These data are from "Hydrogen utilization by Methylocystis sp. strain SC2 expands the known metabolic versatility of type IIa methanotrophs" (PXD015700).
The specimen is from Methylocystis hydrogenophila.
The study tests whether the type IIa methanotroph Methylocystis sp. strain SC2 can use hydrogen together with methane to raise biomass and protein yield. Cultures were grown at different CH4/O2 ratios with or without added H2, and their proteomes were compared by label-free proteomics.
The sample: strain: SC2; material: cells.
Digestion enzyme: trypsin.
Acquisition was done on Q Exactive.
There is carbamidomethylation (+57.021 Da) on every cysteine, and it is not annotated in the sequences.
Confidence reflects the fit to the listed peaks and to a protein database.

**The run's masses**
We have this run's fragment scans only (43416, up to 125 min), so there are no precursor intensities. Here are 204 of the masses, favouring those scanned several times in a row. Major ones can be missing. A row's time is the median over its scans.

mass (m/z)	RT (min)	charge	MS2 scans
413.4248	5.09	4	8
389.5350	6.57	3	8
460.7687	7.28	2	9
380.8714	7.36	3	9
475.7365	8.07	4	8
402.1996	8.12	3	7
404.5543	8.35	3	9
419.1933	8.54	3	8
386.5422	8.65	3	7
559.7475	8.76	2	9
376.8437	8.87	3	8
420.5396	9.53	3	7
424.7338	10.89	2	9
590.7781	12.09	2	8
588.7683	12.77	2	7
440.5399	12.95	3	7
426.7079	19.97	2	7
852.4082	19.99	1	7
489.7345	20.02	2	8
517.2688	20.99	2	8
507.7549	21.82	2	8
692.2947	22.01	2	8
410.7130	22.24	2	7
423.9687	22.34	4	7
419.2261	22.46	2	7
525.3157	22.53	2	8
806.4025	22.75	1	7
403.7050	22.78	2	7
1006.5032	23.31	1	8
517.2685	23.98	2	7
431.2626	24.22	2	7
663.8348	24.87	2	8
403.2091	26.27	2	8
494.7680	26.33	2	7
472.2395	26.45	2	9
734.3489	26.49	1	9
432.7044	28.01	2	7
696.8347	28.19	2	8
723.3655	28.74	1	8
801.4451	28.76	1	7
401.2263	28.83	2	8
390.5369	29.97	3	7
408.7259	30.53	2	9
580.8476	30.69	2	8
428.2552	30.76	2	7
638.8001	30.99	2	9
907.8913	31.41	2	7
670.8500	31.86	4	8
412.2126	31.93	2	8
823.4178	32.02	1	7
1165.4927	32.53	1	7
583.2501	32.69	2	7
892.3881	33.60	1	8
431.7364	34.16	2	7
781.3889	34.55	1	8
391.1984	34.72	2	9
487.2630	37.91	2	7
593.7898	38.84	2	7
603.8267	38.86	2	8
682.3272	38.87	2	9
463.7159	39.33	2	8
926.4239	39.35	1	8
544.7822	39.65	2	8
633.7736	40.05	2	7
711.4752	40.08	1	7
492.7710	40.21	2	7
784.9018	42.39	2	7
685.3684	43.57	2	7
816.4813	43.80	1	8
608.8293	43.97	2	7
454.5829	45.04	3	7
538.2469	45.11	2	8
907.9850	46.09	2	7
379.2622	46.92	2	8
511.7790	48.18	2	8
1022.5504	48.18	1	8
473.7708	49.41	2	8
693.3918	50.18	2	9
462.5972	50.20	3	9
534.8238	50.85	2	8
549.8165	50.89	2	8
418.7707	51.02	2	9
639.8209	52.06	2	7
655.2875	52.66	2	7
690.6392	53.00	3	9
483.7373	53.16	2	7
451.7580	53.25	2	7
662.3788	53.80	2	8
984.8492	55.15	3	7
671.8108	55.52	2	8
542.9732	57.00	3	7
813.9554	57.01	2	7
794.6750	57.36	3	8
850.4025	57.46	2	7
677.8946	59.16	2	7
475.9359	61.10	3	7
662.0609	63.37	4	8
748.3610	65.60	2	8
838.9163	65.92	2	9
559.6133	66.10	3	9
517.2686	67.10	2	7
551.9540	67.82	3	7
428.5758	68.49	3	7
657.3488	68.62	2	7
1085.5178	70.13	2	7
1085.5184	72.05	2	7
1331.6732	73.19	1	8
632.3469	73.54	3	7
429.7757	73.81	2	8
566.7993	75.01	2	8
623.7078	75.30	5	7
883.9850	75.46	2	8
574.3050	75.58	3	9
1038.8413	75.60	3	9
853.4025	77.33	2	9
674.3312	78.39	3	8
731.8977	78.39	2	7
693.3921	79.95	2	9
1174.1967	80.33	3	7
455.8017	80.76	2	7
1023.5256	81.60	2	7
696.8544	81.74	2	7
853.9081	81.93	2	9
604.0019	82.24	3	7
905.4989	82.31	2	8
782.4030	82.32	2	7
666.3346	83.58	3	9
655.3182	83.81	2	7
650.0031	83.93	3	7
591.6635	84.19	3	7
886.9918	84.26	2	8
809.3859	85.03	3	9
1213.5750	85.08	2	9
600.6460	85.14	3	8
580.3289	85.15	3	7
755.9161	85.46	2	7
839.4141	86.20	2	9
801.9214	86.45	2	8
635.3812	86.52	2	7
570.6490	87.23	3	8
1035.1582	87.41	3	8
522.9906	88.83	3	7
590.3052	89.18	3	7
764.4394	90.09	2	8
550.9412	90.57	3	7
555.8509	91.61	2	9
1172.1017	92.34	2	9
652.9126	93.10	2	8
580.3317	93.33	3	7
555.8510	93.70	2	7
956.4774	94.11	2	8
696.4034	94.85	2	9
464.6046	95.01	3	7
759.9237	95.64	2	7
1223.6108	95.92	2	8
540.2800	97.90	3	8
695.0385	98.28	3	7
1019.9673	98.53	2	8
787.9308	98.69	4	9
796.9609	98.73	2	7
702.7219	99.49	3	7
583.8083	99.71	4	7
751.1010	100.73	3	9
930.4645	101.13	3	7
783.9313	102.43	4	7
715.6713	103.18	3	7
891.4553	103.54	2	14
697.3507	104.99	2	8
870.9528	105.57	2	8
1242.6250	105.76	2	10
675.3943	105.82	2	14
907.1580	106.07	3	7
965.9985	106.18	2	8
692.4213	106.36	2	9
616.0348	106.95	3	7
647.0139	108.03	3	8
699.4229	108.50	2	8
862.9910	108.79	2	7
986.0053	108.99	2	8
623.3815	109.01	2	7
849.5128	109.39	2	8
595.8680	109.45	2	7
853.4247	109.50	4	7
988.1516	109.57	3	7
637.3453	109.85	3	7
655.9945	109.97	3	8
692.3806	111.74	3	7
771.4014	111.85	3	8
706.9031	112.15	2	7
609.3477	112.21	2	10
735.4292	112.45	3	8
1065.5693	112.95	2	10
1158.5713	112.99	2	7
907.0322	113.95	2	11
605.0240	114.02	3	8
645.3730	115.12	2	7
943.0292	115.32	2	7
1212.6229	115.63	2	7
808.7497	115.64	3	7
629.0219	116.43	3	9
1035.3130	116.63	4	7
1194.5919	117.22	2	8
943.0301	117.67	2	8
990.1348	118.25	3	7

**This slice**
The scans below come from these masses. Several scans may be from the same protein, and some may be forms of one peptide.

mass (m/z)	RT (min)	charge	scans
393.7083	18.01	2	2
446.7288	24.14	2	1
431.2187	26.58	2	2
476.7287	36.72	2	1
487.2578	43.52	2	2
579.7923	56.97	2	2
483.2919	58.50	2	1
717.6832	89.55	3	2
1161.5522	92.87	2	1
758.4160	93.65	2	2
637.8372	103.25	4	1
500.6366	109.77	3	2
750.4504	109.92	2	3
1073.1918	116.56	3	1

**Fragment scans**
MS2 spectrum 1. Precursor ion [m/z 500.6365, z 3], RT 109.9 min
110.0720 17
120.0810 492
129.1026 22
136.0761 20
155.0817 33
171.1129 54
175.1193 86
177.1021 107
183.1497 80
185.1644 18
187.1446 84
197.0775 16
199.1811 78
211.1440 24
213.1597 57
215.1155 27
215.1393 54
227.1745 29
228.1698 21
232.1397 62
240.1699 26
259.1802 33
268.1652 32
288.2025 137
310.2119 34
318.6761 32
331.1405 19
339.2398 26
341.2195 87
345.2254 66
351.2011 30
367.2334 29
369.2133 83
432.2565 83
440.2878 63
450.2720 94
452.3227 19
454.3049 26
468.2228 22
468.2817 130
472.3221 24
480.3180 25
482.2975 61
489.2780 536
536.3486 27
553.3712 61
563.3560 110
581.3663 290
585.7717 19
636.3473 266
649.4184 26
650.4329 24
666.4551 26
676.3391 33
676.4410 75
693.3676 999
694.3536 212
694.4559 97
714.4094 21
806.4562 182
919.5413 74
Candidates:
1) ITGPIVLIGFGSIGR 99%
Fragment ions: 693.3676 (y7) | 489.2780 (y5) | 120.0810 (immonium F) | 581.3663 (b6) | 636.3473 (y6) | 806.4562 (y8) | 563.3560 (b6-H2O) | 694.4559 (b7) | 341.2195 (a4) | 175.1193 (y1) | 187.1446 (a2) | 369.2133 (b4) | 432.2565 (y4) | 183.1497 (internal PI-CO) | 199.1811 (internal LI-CO) | 676.4410 (b7-H2O) | 919.5413 (y9) | 345.2254 (y3) | 232.1397 (y2) | 553.3712 (a6) | 482.2975 (b5) | 213.1597 (internal IV) | 171.1129 (internal IG) | 215.1393 (b2) | 310.2119 (internal PIV) | 155.0817 (internal GP) | 676.3391 (y7-NH3) | 268.1652 (internal GPI) | 318.6761 (y6++) | 351.2011 (b4-H2O) | 227.1745 (internal LI) | 367.2334 (internal GPIV) | 215.1155 (y2-NH3) | 454.3049 (a5) | 666.4551 (a7) | 211.1440 (internal PI) | 185.1644 (internal IV-CO)

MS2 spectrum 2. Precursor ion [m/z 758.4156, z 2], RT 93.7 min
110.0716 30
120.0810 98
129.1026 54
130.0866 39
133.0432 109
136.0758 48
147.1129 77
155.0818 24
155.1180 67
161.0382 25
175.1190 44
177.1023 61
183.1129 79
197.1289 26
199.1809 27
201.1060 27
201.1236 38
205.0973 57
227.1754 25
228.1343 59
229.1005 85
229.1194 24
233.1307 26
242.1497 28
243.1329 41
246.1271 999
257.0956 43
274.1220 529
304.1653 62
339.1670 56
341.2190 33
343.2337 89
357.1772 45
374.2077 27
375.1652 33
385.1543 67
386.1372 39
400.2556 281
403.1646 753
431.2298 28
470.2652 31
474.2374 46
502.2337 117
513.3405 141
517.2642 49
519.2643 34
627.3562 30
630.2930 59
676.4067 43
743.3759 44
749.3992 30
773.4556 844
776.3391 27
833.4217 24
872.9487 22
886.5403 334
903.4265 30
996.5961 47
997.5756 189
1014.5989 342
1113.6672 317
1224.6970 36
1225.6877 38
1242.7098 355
Candidates:
1) CLEVQLPYLGPVK 99%
Fragment ions: 246.1271 (a2) | 773.4556 (y7) | 403.1646 (b3) | 274.1220 (b2) | 1242.7098 (y11) | 1014.5989 (y9) | 886.5403 (y8) | 1113.6672 (y10) | 400.2556 (y4) | 997.5756 (y9-NH3) | 513.3405 (y5) | 502.2337 (b4) | 133.0432 (a1) | 343.2337 (y3) | 147.1129 (y1) | 385.1543 (b3-H2O) | 228.1343 (internal VQ) | 630.2930 (b5) | 339.1670 (internal EVQ-H2O) | 129.1026 (y1-H2O) | 136.0758 (immonium Y) | 474.2374 (a4) | 357.1772 (internal EVQ) | 743.3759 (b6) | 676.4067 (y6) | 243.1329 (internal LE) | 130.0866 (y1-NH3) | 1225.6877 (y11-NH3) | 201.1236 (internal EV-CO) | 1224.6970 (y11-H2O) | 341.2190 (internal VQL) | 431.2298 (internal PYLG) | 242.1497 (internal QL) | 374.2077 (internal LPY) | 197.1289 (internal PV) | 229.1194 (internal EV) | 155.0818 (internal GP)

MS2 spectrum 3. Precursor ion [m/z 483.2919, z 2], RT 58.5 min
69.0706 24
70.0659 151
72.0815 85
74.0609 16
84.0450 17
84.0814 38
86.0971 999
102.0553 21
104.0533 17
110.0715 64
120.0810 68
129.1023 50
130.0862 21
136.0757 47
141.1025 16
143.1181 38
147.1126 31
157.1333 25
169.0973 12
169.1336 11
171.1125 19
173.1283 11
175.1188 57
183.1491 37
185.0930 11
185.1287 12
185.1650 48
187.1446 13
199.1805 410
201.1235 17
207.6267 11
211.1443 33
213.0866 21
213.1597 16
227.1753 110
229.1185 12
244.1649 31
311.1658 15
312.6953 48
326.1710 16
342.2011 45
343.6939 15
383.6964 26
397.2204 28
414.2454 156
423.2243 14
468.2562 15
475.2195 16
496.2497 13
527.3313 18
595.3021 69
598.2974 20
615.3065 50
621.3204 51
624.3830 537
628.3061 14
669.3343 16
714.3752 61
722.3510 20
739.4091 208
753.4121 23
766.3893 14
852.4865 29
Candidates:
1) IIDPLPAAR 99%
Fragment ions: 86.0971 (immonium L/I) | 624.3830 (y6) | 199.1805 (a2) | 739.4091 (y7) | 414.2454 (y4) | 70.0659 (immonium P) | 227.1753 (b2) | 175.1188 (y1) | 312.6953 (y6++) | 342.2011 (b3) | 183.1491 (internal PL-CO) | 211.1443 (internal PL) | 852.4865 (y8) | 397.2204 (y4-NH3) | 213.0866 (internal DP) | 527.3313 (y5) | 201.1235 (internal ID-CO) | 326.1710 (internal IDP) | 141.1025 (internal PA-CO) | 423.2243 (internal DPLP) | 169.0973 (internal PA) | 229.1185 (internal ID) | 207.6267 (y4++) | 185.0930 (internal DP-CO)

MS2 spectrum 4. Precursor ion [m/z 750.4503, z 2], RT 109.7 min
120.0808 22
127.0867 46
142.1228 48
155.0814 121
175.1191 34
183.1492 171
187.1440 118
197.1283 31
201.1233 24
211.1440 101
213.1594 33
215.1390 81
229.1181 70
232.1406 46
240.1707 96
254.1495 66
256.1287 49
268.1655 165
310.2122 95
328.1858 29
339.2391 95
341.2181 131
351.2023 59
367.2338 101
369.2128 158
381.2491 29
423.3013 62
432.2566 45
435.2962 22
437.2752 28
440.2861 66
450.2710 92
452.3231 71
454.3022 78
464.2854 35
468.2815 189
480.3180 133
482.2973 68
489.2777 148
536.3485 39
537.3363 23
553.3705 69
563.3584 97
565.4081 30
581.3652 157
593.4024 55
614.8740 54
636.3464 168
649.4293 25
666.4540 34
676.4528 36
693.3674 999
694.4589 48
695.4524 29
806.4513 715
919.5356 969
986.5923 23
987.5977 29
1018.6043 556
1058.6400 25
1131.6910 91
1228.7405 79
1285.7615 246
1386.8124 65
The same neutral mass as scan 1, at another charge and at about the same time. Shared peaks include scan 1's y1, y2, y4, y5, y6, y7, y8 and y9.
Candidates:
1) ITGPIVLIGFGSIGR 99%
Fragment ions: 693.3674 (y7) | 919.5356 (y9) | 806.4513 (y8) | 1018.6043 (y10) | 1285.7615 (y13) | 183.1492 (internal PI-CO) | 636.3464 (y6) | 268.1655 (internal GPI) | 369.2128 (b4) | 581.3652 (b6) | 489.2777 (y5) | 341.2181 (a4) | 155.0814 (internal GP) | 187.1440 (a2) | 367.2338 (internal GPIV) | 211.1440 (internal PI) | 563.3584 (b6-H2O) | 310.2122 (internal PIV) | 1131.6910 (y11) | 215.1390 (b2) | 1228.7405 (y12) | 454.3022 (a5) | 553.3705 (a6) | 482.2973 (b5) | 254.1495 (b3-H2O) | 1386.8124 (y14) | 351.2023 (b4-H2O) | 593.4024 (internal PIVLIG) | 614.8740 (y12++) | 256.1287 (internal TGP) | 232.1406 (y2) | 127.0867 (internal GP-CO) | 432.2566 (y4) | 464.2854 (b5-H2O) | 175.1191 (y1) | 213.1594 (internal IV) | 197.1283 (b2-H2O) | 201.1233 (internal SI) | 120.0808 (immonium F)

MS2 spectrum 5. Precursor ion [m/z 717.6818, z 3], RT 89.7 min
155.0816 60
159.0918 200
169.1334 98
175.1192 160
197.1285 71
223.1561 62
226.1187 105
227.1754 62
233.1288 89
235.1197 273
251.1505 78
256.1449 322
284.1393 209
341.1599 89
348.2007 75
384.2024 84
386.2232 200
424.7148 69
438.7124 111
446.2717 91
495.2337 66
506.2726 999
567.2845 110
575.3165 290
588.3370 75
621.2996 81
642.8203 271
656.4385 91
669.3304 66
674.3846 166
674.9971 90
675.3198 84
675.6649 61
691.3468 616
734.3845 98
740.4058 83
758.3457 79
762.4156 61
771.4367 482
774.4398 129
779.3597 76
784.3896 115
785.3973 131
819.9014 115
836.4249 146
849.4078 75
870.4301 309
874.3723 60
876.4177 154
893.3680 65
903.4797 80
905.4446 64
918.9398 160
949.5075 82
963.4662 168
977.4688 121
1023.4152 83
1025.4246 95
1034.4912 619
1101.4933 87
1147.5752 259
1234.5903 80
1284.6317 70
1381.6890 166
Candidates:
1) AGPWTAWPHIGGADIDPYAR 99%
Fragment ions: 506.2726 (y4) | 1034.4912 (y10) | 691.3468 (y13++) | 256.1449 (internal PW-CO) | 870.4301 (y16++) | 235.1197 (internal PH) | 642.8203 (y12++) | 1147.5752 (y11) | 284.1393 (internal PW) | 159.0918 (immonium W) | 963.4662 (y17++) | 1381.6890 (y13) | 175.1192 (y1) | 977.4688 (y9) | 819.9014 (y15++) | 784.3896 (y14++) | 226.1187 (b3) | 734.3845 (y6) | 674.9971 (y18+++) | 341.1599 (internal GPW) | 621.2996 (y5) | 251.1505 (internal HI) | 849.4078 (y7) | 348.2007 (internal PHI) | 1284.6317 (y12) | 495.2337 (b5-H2O) | 223.1561 (internal HI-CO) | 155.0816 (internal GP)

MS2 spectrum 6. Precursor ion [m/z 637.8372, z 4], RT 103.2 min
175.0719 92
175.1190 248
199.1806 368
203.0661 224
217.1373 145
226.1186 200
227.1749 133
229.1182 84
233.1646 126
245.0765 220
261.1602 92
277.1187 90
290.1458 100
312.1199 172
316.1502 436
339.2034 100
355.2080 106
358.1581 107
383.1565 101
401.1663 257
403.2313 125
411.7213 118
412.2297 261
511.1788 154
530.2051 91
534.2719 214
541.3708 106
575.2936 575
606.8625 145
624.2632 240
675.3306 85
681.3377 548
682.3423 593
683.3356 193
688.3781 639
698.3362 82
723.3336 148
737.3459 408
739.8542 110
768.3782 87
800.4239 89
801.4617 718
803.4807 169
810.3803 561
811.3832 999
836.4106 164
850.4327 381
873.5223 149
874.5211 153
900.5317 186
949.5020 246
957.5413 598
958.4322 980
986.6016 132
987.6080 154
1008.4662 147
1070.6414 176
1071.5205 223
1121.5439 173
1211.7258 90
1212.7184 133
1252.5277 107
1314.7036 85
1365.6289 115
Candidates:
1) ILDEHEIVDGIDELGVLLYGHAK 99%
Fragment ions: 801.4617 (y7) | 688.3781 (y6) | 957.5413 (y9) | 575.2936 (y5) | 737.3459 (b6) | 850.4327 (b7) | 199.1806 (a2) | 412.2297 (y4) | 401.1663 (internal DGID) | 949.5020 (b8) | 900.5317 (y8) | 1070.6414 (y10) | 1121.5439 (b10) | 511.1788 (internal DEHE) | 227.1749 (b2) | 739.8542 (b13++) | 358.1581 (internal LDE) | 355.2080 (y3) | 800.4239 (y15++) | 675.3306 (b12++) | 1314.7036 (y12)

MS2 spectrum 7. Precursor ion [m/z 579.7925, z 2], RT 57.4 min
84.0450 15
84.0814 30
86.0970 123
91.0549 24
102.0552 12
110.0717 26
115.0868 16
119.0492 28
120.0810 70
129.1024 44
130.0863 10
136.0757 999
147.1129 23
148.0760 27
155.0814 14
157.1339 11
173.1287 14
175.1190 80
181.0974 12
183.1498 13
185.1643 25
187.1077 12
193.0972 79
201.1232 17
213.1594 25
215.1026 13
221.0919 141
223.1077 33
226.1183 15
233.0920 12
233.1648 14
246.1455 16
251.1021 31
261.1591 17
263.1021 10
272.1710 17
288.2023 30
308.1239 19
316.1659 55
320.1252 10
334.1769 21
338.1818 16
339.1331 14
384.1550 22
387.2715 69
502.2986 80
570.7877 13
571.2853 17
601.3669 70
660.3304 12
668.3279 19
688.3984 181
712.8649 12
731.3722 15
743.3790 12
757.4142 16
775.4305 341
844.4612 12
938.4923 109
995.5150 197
Candidates:
1) YGYSSVDVLR 99%
Fragment ions: 136.0757 (immonium Y) | 775.4305 (y7) | 995.5150 (y9) | 688.3984 (y6) | 221.0919 (b2) | 86.0970 (immonium L/I) | 938.4923 (y8) | 502.2986 (y4) | 175.1190 (y1) | 193.0972 (a2) | 601.3669 (y5) | 387.2715 (y3) | 223.1077 (internal YS-CO) | 251.1021 (internal YS) | 288.2023 (y2) | 213.1594 (internal VL) | 185.1643 (internal VL-CO) | 384.1550 (b3) | 308.1239 (internal GYS) | 571.2853 (p-NH3++) | 757.4142 (y7-H2O) | 570.7877 (p-H2O++) | 215.1026 (internal VD) | 187.1077 (internal SV) | 233.0920 (internal YS-H2O)

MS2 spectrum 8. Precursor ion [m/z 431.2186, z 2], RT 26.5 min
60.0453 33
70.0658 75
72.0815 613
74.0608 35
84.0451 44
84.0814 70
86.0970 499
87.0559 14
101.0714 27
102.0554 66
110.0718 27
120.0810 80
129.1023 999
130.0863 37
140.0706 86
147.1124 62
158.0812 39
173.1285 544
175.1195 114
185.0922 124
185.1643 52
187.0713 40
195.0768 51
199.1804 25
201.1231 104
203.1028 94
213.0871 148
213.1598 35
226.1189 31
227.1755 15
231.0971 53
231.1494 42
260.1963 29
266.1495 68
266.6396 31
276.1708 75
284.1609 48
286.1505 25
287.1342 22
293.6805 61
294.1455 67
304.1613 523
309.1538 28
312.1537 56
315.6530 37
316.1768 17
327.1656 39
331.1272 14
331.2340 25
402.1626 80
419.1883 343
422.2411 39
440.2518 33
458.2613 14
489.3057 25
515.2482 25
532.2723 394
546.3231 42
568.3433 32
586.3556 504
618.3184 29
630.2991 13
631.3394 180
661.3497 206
Candidates:
1) ETVLDER 98%
Fragment ions: 72.0815 (immonium V) | 173.1285 (internal TV-CO) | 304.1613 (y2) | 86.0970 (immonium L/I) | 532.2723 (y4) | 419.1883 (y3) | 631.3394 (y5) | 213.0871 (b2-H2O) | 175.1195 (y1) | 201.1231 (internal TV) | 203.1028 (a2) | 402.1626 (y3-NH3) | 102.0554 (a1) | 312.1537 (b3-H2O) | 231.0971 (b2) | 185.1643 (internal VL-CO) | 84.0451 (immonium E-H2O) | 213.1598 (internal VL) | 74.0608 (immonium T) | 266.6396 (y4++) | 286.1505 (y2-H2O) | 515.2482 (y4-NH3) | 287.1342 (y2-NH3) | 316.1768 (y5++)

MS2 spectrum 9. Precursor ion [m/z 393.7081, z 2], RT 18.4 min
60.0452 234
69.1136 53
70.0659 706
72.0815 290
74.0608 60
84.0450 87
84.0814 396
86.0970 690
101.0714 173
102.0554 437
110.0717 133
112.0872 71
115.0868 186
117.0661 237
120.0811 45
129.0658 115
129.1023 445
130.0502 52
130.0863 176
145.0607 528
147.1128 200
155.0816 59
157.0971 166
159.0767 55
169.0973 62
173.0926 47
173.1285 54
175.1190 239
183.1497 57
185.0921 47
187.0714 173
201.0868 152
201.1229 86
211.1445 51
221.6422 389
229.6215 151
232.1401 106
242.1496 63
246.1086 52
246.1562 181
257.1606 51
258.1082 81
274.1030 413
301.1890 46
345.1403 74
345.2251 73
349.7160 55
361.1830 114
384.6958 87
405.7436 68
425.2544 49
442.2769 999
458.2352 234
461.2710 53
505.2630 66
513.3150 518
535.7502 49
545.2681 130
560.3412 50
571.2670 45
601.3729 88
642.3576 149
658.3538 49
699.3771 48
Candidates:
1) SGEAPLGR 99%
Fragment ions: 442.2769 (y4) | 70.0659 (immonium P) | 86.0970 (immonium L/I) | 145.0607 (b2) | 513.3150 (y5) | 102.0554 (immonium E) | 274.1030 (b3) | 221.6422 (y4++) | 175.1190 (y1) | 117.0661 (a2) | 60.0452 (a1) | 187.0714 (internal GE) | 201.0868 (internal EA) | 642.3576 (y6) | 232.1401 (y2) | 84.0450 (immonium E-H2O) | 258.1082 (internal GEA) | 345.1403 (b4) | 345.2251 (y3) | 112.0872 (immonium R-NH3) | 169.0973 (internal AP) | 183.1497 (internal PL-CO) | 159.0767 (internal GE-CO) | 246.1086 (a3) | 211.1445 (internal PL) | 257.1606 (y5++) | 425.2544 (y4-NH3) | 699.3771 (y7) | 173.0926 (internal EA-CO)

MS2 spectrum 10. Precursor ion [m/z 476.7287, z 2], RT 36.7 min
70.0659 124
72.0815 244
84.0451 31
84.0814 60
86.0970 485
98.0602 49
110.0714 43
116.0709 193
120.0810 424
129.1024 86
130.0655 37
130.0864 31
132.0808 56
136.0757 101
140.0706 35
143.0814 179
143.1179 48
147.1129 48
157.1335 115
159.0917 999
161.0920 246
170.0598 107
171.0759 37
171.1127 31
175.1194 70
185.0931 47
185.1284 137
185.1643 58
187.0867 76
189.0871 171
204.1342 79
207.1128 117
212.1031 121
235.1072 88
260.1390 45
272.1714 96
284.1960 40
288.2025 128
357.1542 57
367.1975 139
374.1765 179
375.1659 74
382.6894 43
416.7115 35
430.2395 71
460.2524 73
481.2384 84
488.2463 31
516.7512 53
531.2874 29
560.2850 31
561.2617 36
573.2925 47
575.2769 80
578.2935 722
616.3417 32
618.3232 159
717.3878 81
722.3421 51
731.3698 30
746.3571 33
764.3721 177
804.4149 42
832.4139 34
Candidates:
1) STWPNYGK 99%
Fragment ions: 159.0917 (immonium W) | 578.2935 (y5) | 161.0920 (a2) | 374.1765 (y6-NH3++) | 764.3721 (y6) | 189.0871 (b2) | 367.1975 (y3) | 70.0659 (immonium P) | 212.1031 (internal PN) | 136.0757 (immonium Y) | 129.1024 (y1-H2O) | 481.2384 (y4) | 204.1342 (y2) | 375.1659 (b3) | 84.0814 (immonium K-NH3) | 357.1542 (b3-H2O) | 147.1129 (y1) | 382.6894 (y6++) | 171.0759 (b2-H2O) | 561.2617 (y5-NH3) | 130.0864 (y1-NH3)
Probably co-isolated: IAVLAETDKSEPR [z=3] - 175.1194 (y1) | 185.1284 (b2) | 272.1714 (y2) | 284.1960 (b3) | 488.2463 (y4) | 616.3417 (y5) | 731.3698 (y6) | 832.4139 (y7)

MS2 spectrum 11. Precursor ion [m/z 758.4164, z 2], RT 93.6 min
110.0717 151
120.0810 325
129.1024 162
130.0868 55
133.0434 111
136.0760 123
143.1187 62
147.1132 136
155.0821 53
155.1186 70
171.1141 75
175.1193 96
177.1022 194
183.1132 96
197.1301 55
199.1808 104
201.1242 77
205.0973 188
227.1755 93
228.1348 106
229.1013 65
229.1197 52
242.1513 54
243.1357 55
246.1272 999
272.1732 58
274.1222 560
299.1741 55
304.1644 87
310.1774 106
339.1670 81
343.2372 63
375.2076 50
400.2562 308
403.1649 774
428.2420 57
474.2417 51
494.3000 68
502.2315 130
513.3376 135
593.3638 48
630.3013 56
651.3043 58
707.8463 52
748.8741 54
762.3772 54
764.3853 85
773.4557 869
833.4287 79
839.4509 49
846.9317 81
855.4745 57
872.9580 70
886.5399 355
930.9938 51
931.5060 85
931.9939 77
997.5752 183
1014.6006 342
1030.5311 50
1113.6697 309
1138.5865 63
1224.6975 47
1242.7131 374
Same precursor as scan 2 and at about the same time. The peaks in common include scan 2's y3, y4, y5, y7, y8, y9, y10 and y11.
Candidates:
1) CLEVQLPYLGPVK 99%
Fragment ions: 246.1272 (a2) | 773.4557 (y7) | 403.1649 (b3) | 274.1222 (b2) | 1242.7131 (y11) | 886.5399 (y8) | 1014.6006 (y9) | 1113.6697 (y10) | 400.2562 (y4) | 997.5752 (y9-NH3) | 129.1024 (y1-H2O) | 147.1132 (y1) | 513.3376 (y5) | 502.2315 (b4) | 136.0760 (immonium Y) | 133.0434 (a1) | 228.1348 (internal VQ) | 201.1242 (internal EV-CO) | 171.1141 (internal LG) | 343.2372 (y3) | 143.1187 (internal LG-CO) | 130.0868 (y1-NH3) | 243.1357 (internal LE) | 197.1301 (internal PV) | 242.1513 (internal QL) | 155.0821 (internal GP) | 229.1197 (internal EV) | 474.2417 (a4) | 1224.6975 (y11-H2O)

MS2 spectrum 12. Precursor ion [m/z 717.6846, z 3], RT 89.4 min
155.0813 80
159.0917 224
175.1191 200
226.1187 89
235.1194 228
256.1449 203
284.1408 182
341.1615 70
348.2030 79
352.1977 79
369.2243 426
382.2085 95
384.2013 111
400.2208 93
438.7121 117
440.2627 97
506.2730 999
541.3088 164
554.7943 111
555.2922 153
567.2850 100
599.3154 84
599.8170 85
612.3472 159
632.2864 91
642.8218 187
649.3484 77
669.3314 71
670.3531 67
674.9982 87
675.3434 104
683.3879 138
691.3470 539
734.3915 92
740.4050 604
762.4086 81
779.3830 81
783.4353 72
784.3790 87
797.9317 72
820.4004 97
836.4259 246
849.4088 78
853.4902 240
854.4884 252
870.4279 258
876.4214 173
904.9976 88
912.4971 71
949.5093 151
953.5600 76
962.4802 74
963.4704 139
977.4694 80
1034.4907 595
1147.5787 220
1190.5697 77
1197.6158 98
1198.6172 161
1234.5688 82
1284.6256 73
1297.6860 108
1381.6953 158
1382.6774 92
The same precursor as scan 5 and at about the same time. The peaks in common include scan 5's y12, y12++, y13, y13++, y14++, y16++, y17++ and y18+++.
Candidates:
1) AGPWTAWPHIGGADIDPYAR 99%
Fragment ions: 506.2730 (y4) | 1034.4907 (y10) | 691.3470 (y13++) | 870.4279 (y16++) | 159.0917 (immonium W) | 1147.5787 (y11) | 175.1191 (y1) | 642.8218 (y12++) | 1381.6953 (y13) | 963.4704 (y17++) | 734.3915 (y6) | 226.1187 (b3) | 674.9982 (y18+++) | 784.3790 (y14++) | 977.4694 (y9) | 348.2030 (internal PHI) | 849.4088 (y7) | 1284.6256 (y12) | 341.1615 (internal GPW)

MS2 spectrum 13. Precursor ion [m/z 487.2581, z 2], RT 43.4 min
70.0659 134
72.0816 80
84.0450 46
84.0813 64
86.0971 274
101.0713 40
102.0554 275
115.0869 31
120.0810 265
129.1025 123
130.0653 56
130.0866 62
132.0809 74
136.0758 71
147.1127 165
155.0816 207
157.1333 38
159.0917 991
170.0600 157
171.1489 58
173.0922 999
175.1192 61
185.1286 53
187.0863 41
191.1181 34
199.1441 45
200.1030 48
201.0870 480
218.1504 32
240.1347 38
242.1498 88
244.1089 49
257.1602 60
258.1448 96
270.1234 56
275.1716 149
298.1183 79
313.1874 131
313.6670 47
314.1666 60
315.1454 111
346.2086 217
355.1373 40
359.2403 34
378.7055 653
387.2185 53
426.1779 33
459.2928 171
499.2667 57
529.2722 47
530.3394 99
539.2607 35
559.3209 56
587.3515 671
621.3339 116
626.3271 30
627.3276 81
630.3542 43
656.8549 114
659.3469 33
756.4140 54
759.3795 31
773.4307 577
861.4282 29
Candidates:
1) AEWGALAQK 99%
Fragment ions: 173.0922 (a2) | 159.0917 (immonium W) | 587.3515 (y6) | 378.7055 (y7-NH3++) | 773.4307 (y7) | 201.0870 (b2) | 102.0554 (immonium E) | 86.0971 (immonium L/I) | 346.2086 (y3) | 459.2928 (y4) | 147.1127 (y1) | 275.1716 (y2) | 313.1874 (internal LAQ) | 129.1025 (y1-H2O) | 315.1454 (internal WGA) | 258.1448 (y2-NH3) | 242.1498 (internal GAL) | 84.0813 (immonium K-NH3) | 130.0866 (y1-NH3) | 257.1602 (y2-H2O) | 185.1286 (internal AL) | 387.2185 (y7++) | 244.1089 (internal WG) | 200.1030 (internal AQ) | 84.0450 (immonium E-H2O) | 101.0713 (immonium Q) | 157.1333 (internal AL-CO) | 426.1779 (b4-H2O)

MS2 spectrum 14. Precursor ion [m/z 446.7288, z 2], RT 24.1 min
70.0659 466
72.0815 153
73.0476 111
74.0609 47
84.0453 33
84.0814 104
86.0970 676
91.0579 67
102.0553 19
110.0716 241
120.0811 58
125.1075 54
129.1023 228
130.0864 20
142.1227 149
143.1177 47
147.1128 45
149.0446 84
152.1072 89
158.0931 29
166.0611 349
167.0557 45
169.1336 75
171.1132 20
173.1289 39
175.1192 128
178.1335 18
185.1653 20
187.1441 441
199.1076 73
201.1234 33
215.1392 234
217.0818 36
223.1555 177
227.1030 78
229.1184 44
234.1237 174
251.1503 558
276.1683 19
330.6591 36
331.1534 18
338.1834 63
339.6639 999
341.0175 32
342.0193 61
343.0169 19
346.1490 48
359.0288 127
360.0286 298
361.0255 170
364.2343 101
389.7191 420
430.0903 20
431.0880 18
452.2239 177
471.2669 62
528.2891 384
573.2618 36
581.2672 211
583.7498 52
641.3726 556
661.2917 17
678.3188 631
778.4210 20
Candidates:
1) LTPENYR 98%
Fragment ions: 339.6639 (y5++) | 86.0970 (immonium L/I) | 678.3188 (y5) | 70.0659 (immonium P) | 187.1441 (a2) | 215.1392 (b2) | 581.2672 (y4) | 452.2239 (y3) | 175.1192 (y1) | 227.1030 (internal PE) | 199.1076 (internal TP) | 338.1834 (y2) | 74.0609 (immonium T) | 330.6591 (y5-H2O++) | 84.0453 (immonium E-H2O) | 158.0931 (y1-NH3) | 171.1132 (internal TP-CO) | 102.0553 (immonium E) | 331.1534 (y5-NH3++) | 661.2917 (y5-NH3)

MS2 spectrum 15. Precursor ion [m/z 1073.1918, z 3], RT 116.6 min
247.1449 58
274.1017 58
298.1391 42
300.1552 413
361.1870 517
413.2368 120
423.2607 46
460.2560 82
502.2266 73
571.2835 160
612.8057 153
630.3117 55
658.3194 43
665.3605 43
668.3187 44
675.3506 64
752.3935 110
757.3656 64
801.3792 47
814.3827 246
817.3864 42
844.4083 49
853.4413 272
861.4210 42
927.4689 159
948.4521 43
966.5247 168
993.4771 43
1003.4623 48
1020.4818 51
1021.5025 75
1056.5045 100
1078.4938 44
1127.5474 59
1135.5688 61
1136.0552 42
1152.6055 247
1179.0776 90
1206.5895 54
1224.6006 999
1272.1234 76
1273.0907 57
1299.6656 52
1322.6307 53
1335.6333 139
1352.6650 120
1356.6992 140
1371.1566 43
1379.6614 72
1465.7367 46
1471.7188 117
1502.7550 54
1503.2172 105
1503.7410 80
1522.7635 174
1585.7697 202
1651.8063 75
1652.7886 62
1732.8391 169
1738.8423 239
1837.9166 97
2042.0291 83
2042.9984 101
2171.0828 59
Candidates:
1) NVFVNTWSVEGFVSEGLQPAELGWGTHEK 99%
Fragment ions: 1224.6006 (y11) | 361.1870 (b3) | 300.1552 (internal EGL) | 814.3827 (y7) | 1738.8423 (y16) | 1522.7635 (y14) | 571.2835 (y5) | 927.4689 (y8) | 612.8057 (y11++) | 1335.6333 (y12-NH3) | 1352.6650 (y12) | 1471.7188 (b27++) | 1056.5045 (y9) | 1837.9166 (y17) | 1179.0776 (y22++) | 2042.0291 (y19) | 460.2560 (b4) | 1272.1234 (y23++) | 1651.8063 (y15) | 1021.5025 (y19++) | 502.2266 (internal WSVE) | 1379.6614 (y25++) | 757.3656 (y6) | 675.3506 (b6) | 1135.5688 (y21++) | 2171.0828 (y20) | 1127.5474 (y10) | 247.1449 (internal VF) | 274.1017 (internal SEG) | 1206.5895 (y11-H2O) | 1502.7550 (y27++) | 1322.6307 (y24++) | 844.4083 (b7-NH3) | 1465.7367 (y13) | 668.3187 (y12-NH3++) | 658.3194 (b6-NH3) | 948.4521 (b8) | 1371.1566 (y25-NH3++) | 298.1391 (internal PAE) | 861.4210 (b7)

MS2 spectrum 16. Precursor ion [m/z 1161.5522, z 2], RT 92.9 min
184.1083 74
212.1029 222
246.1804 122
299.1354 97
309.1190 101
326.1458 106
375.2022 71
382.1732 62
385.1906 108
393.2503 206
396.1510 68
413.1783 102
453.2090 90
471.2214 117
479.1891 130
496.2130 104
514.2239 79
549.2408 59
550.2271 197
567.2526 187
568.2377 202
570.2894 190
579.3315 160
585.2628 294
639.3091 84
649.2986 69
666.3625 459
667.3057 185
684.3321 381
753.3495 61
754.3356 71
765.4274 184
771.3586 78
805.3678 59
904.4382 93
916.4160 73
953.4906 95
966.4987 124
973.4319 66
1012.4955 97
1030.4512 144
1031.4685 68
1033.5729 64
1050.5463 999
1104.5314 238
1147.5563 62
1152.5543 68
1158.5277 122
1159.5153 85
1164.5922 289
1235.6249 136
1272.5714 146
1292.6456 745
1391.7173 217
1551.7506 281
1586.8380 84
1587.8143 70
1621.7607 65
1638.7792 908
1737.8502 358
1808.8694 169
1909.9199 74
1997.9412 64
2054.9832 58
Candidates:
1) NPGGSTAVSCVGANPGMVSWFVK 99%
Fragment ions: 1050.5463 (y9) | 1638.7792 (y15) | 1292.6456 (y12) | 666.3625 (y5) | 684.3321 (b8) | 1737.8502 (y16) | 585.2628 (b7) | 1164.5922 (y10) | 1551.7506 (y14) | 1104.5314 (y22++) | 212.1029 (b2) | 1391.7173 (y13) | 393.2503 (y3) | 568.2377 (b7-NH3) | 567.2526 (b7-H2O) | 667.3057 (b8-NH3) | 765.4274 (y6) | 1808.8694 (y17) | 579.3315 (y4) | 1272.5714 (b14) | 1030.4512 (b11) | 1235.6249 (y11) | 246.1804 (y2) | 1158.5277 (b13) | 471.2214 (internal PGGSTA) | 385.1906 (internal PGMV) | 326.1458 (b4) | 496.2130 (b6-H2O) | 413.1783 (b5) | 309.1190 (b4-NH3) | 299.1354 (internal PGGS) | 953.4906 (y8) | 514.2239 (b6) | 771.3586 (b9) | 184.1083 (a2) | 1909.9199 (y18) | 754.3356 (b9-NH3) | 396.1510 (b5-NH3) | 1152.5543 (p-H2O++) | 1621.7607 (y15-NH3) | 1147.5563 (y10-NH3) | 753.3495 (b9-H2O)

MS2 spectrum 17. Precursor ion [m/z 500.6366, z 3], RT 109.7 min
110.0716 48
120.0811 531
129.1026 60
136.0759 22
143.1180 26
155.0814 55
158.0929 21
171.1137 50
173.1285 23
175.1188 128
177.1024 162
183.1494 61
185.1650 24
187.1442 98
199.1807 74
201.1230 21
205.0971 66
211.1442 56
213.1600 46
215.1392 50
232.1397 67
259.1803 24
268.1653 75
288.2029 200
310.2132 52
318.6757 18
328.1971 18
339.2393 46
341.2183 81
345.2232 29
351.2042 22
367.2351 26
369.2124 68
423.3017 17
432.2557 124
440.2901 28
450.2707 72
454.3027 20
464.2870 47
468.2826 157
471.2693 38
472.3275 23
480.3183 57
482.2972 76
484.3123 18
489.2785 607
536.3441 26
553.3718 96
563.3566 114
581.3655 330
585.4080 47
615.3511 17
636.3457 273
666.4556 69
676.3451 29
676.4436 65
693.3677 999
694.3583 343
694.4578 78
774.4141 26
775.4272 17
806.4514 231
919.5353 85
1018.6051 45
The same precursor as scan 1 and at about the same time. Recurring here: that scan's y3, y4, y5, y6, y6++, y7, y8 and y9.
Candidates:
1) ITGPIVLIGFGSIGR 99%
Fragment ions: 693.3677 (y7) | 489.2785 (y5) | 120.0811 (immonium F) | 581.3655 (b6) | 636.3457 (y6) | 806.4514 (y8) | 177.1024 (internal GF-CO) | 175.1188 (y1) | 432.2557 (y4) | 563.3566 (b6-H2O) | 187.1442 (a2) | 553.3718 (a6) | 919.5353 (y9) | 341.2183 (a4) | 482.2972 (b5) | 268.1653 (internal GPI) | 369.2124 (b4) | 232.1397 (y2) | 205.0971 (internal GF) | 676.4436 (b7-H2O) | 183.1494 (internal PI-CO) | 211.1442 (internal PI) | 155.0814 (internal GP) | 310.2132 (internal PIV) | 171.1137 (internal IG) | 215.1392 (b2) | 464.2870 (b5-H2O) | 213.1600 (internal IV) | 1018.6051 (y10) | 471.2693 (y5-H2O) | 345.2232 (y3) | 676.3451 (y7-NH3) | 367.2351 (internal GPIV) | 143.1180 (internal IG-CO) | 185.1650 (internal IV-CO) | 173.1285 (internal SI-CO) | 351.2042 (b4-H2O) | 201.1230 (internal SI) | 158.0929 (y1-NH3) | 454.3027 (a5) | 318.6757 (y6++) | 328.1971 (y3-NH3)

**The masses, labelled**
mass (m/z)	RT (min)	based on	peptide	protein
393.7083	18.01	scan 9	SGEAPLGR	DUF1214 domain-containing protein (A0ABX6EHC8)
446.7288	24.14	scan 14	LTPENYR	Homospermidine synthase (A0A3G8MA29)
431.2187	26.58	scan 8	ETVLDER	Homospermidine synthase (A0A3G8MA29)
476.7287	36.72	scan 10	STWPNYGK	Homospermidine synthase (A0A3G8MA29)
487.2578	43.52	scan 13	AEWGALAQK	Homospermidine synthase (A0A3G8MA29)
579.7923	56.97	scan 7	YGYSSVDVLR	DUF1214 domain-containing protein (A0ABX6EHC8)
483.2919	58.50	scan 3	IIDPLPAAR	DUF1214 domain-containing protein (A0ABX6EHC8)
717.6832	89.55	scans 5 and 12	AGPWTAWPHIGGADIDPYAR	DUF1214 domain-containing protein (A0ABX6EHC8)
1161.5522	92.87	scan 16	NPGGSTAVSCVGANPGMVSWFVK	Homospermidine synthase (A0A3G8MA29)
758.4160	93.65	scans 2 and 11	CLEVQLPYLGPVK	a variant or close relative of Homospermidine synthase (A0A3G8MA29)
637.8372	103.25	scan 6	ILDEHEIVDGIDELGVLLYGHAK	Homospermidine synthase (A0A3G8MA29)
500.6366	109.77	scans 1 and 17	ITGPIVLIGFGSIGR	Homospermidine synthase (A0A3G8MA29)
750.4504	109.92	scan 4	ITGPIVLIGFGSIGR	Homospermidine synthase (A0A3G8MA29)
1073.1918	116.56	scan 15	NVFVNTWSVEGFVSEGLQPAELGWGTHEK	Homospermidine synthase (A0A3G8MA29)

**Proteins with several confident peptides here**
- Scans 1, 2, 4, 6, 8, 10, 11, 13, 14, 15, 16 and 17: 9 peptides of Homospermidine synthase (EHO51_15445, A0A3G8MA29, Methylocystis rosea) or of its close relatives.
- Scans 3, 5, 7, 9 and 12: 4 peptides of DUF1214 domain-containing protein (F7D13_05595, A0ABX6EHC8, Methylocystis rosea). These scans cover residues 42-61, 67-74, 99-107 and 128-137 of its 196 residues.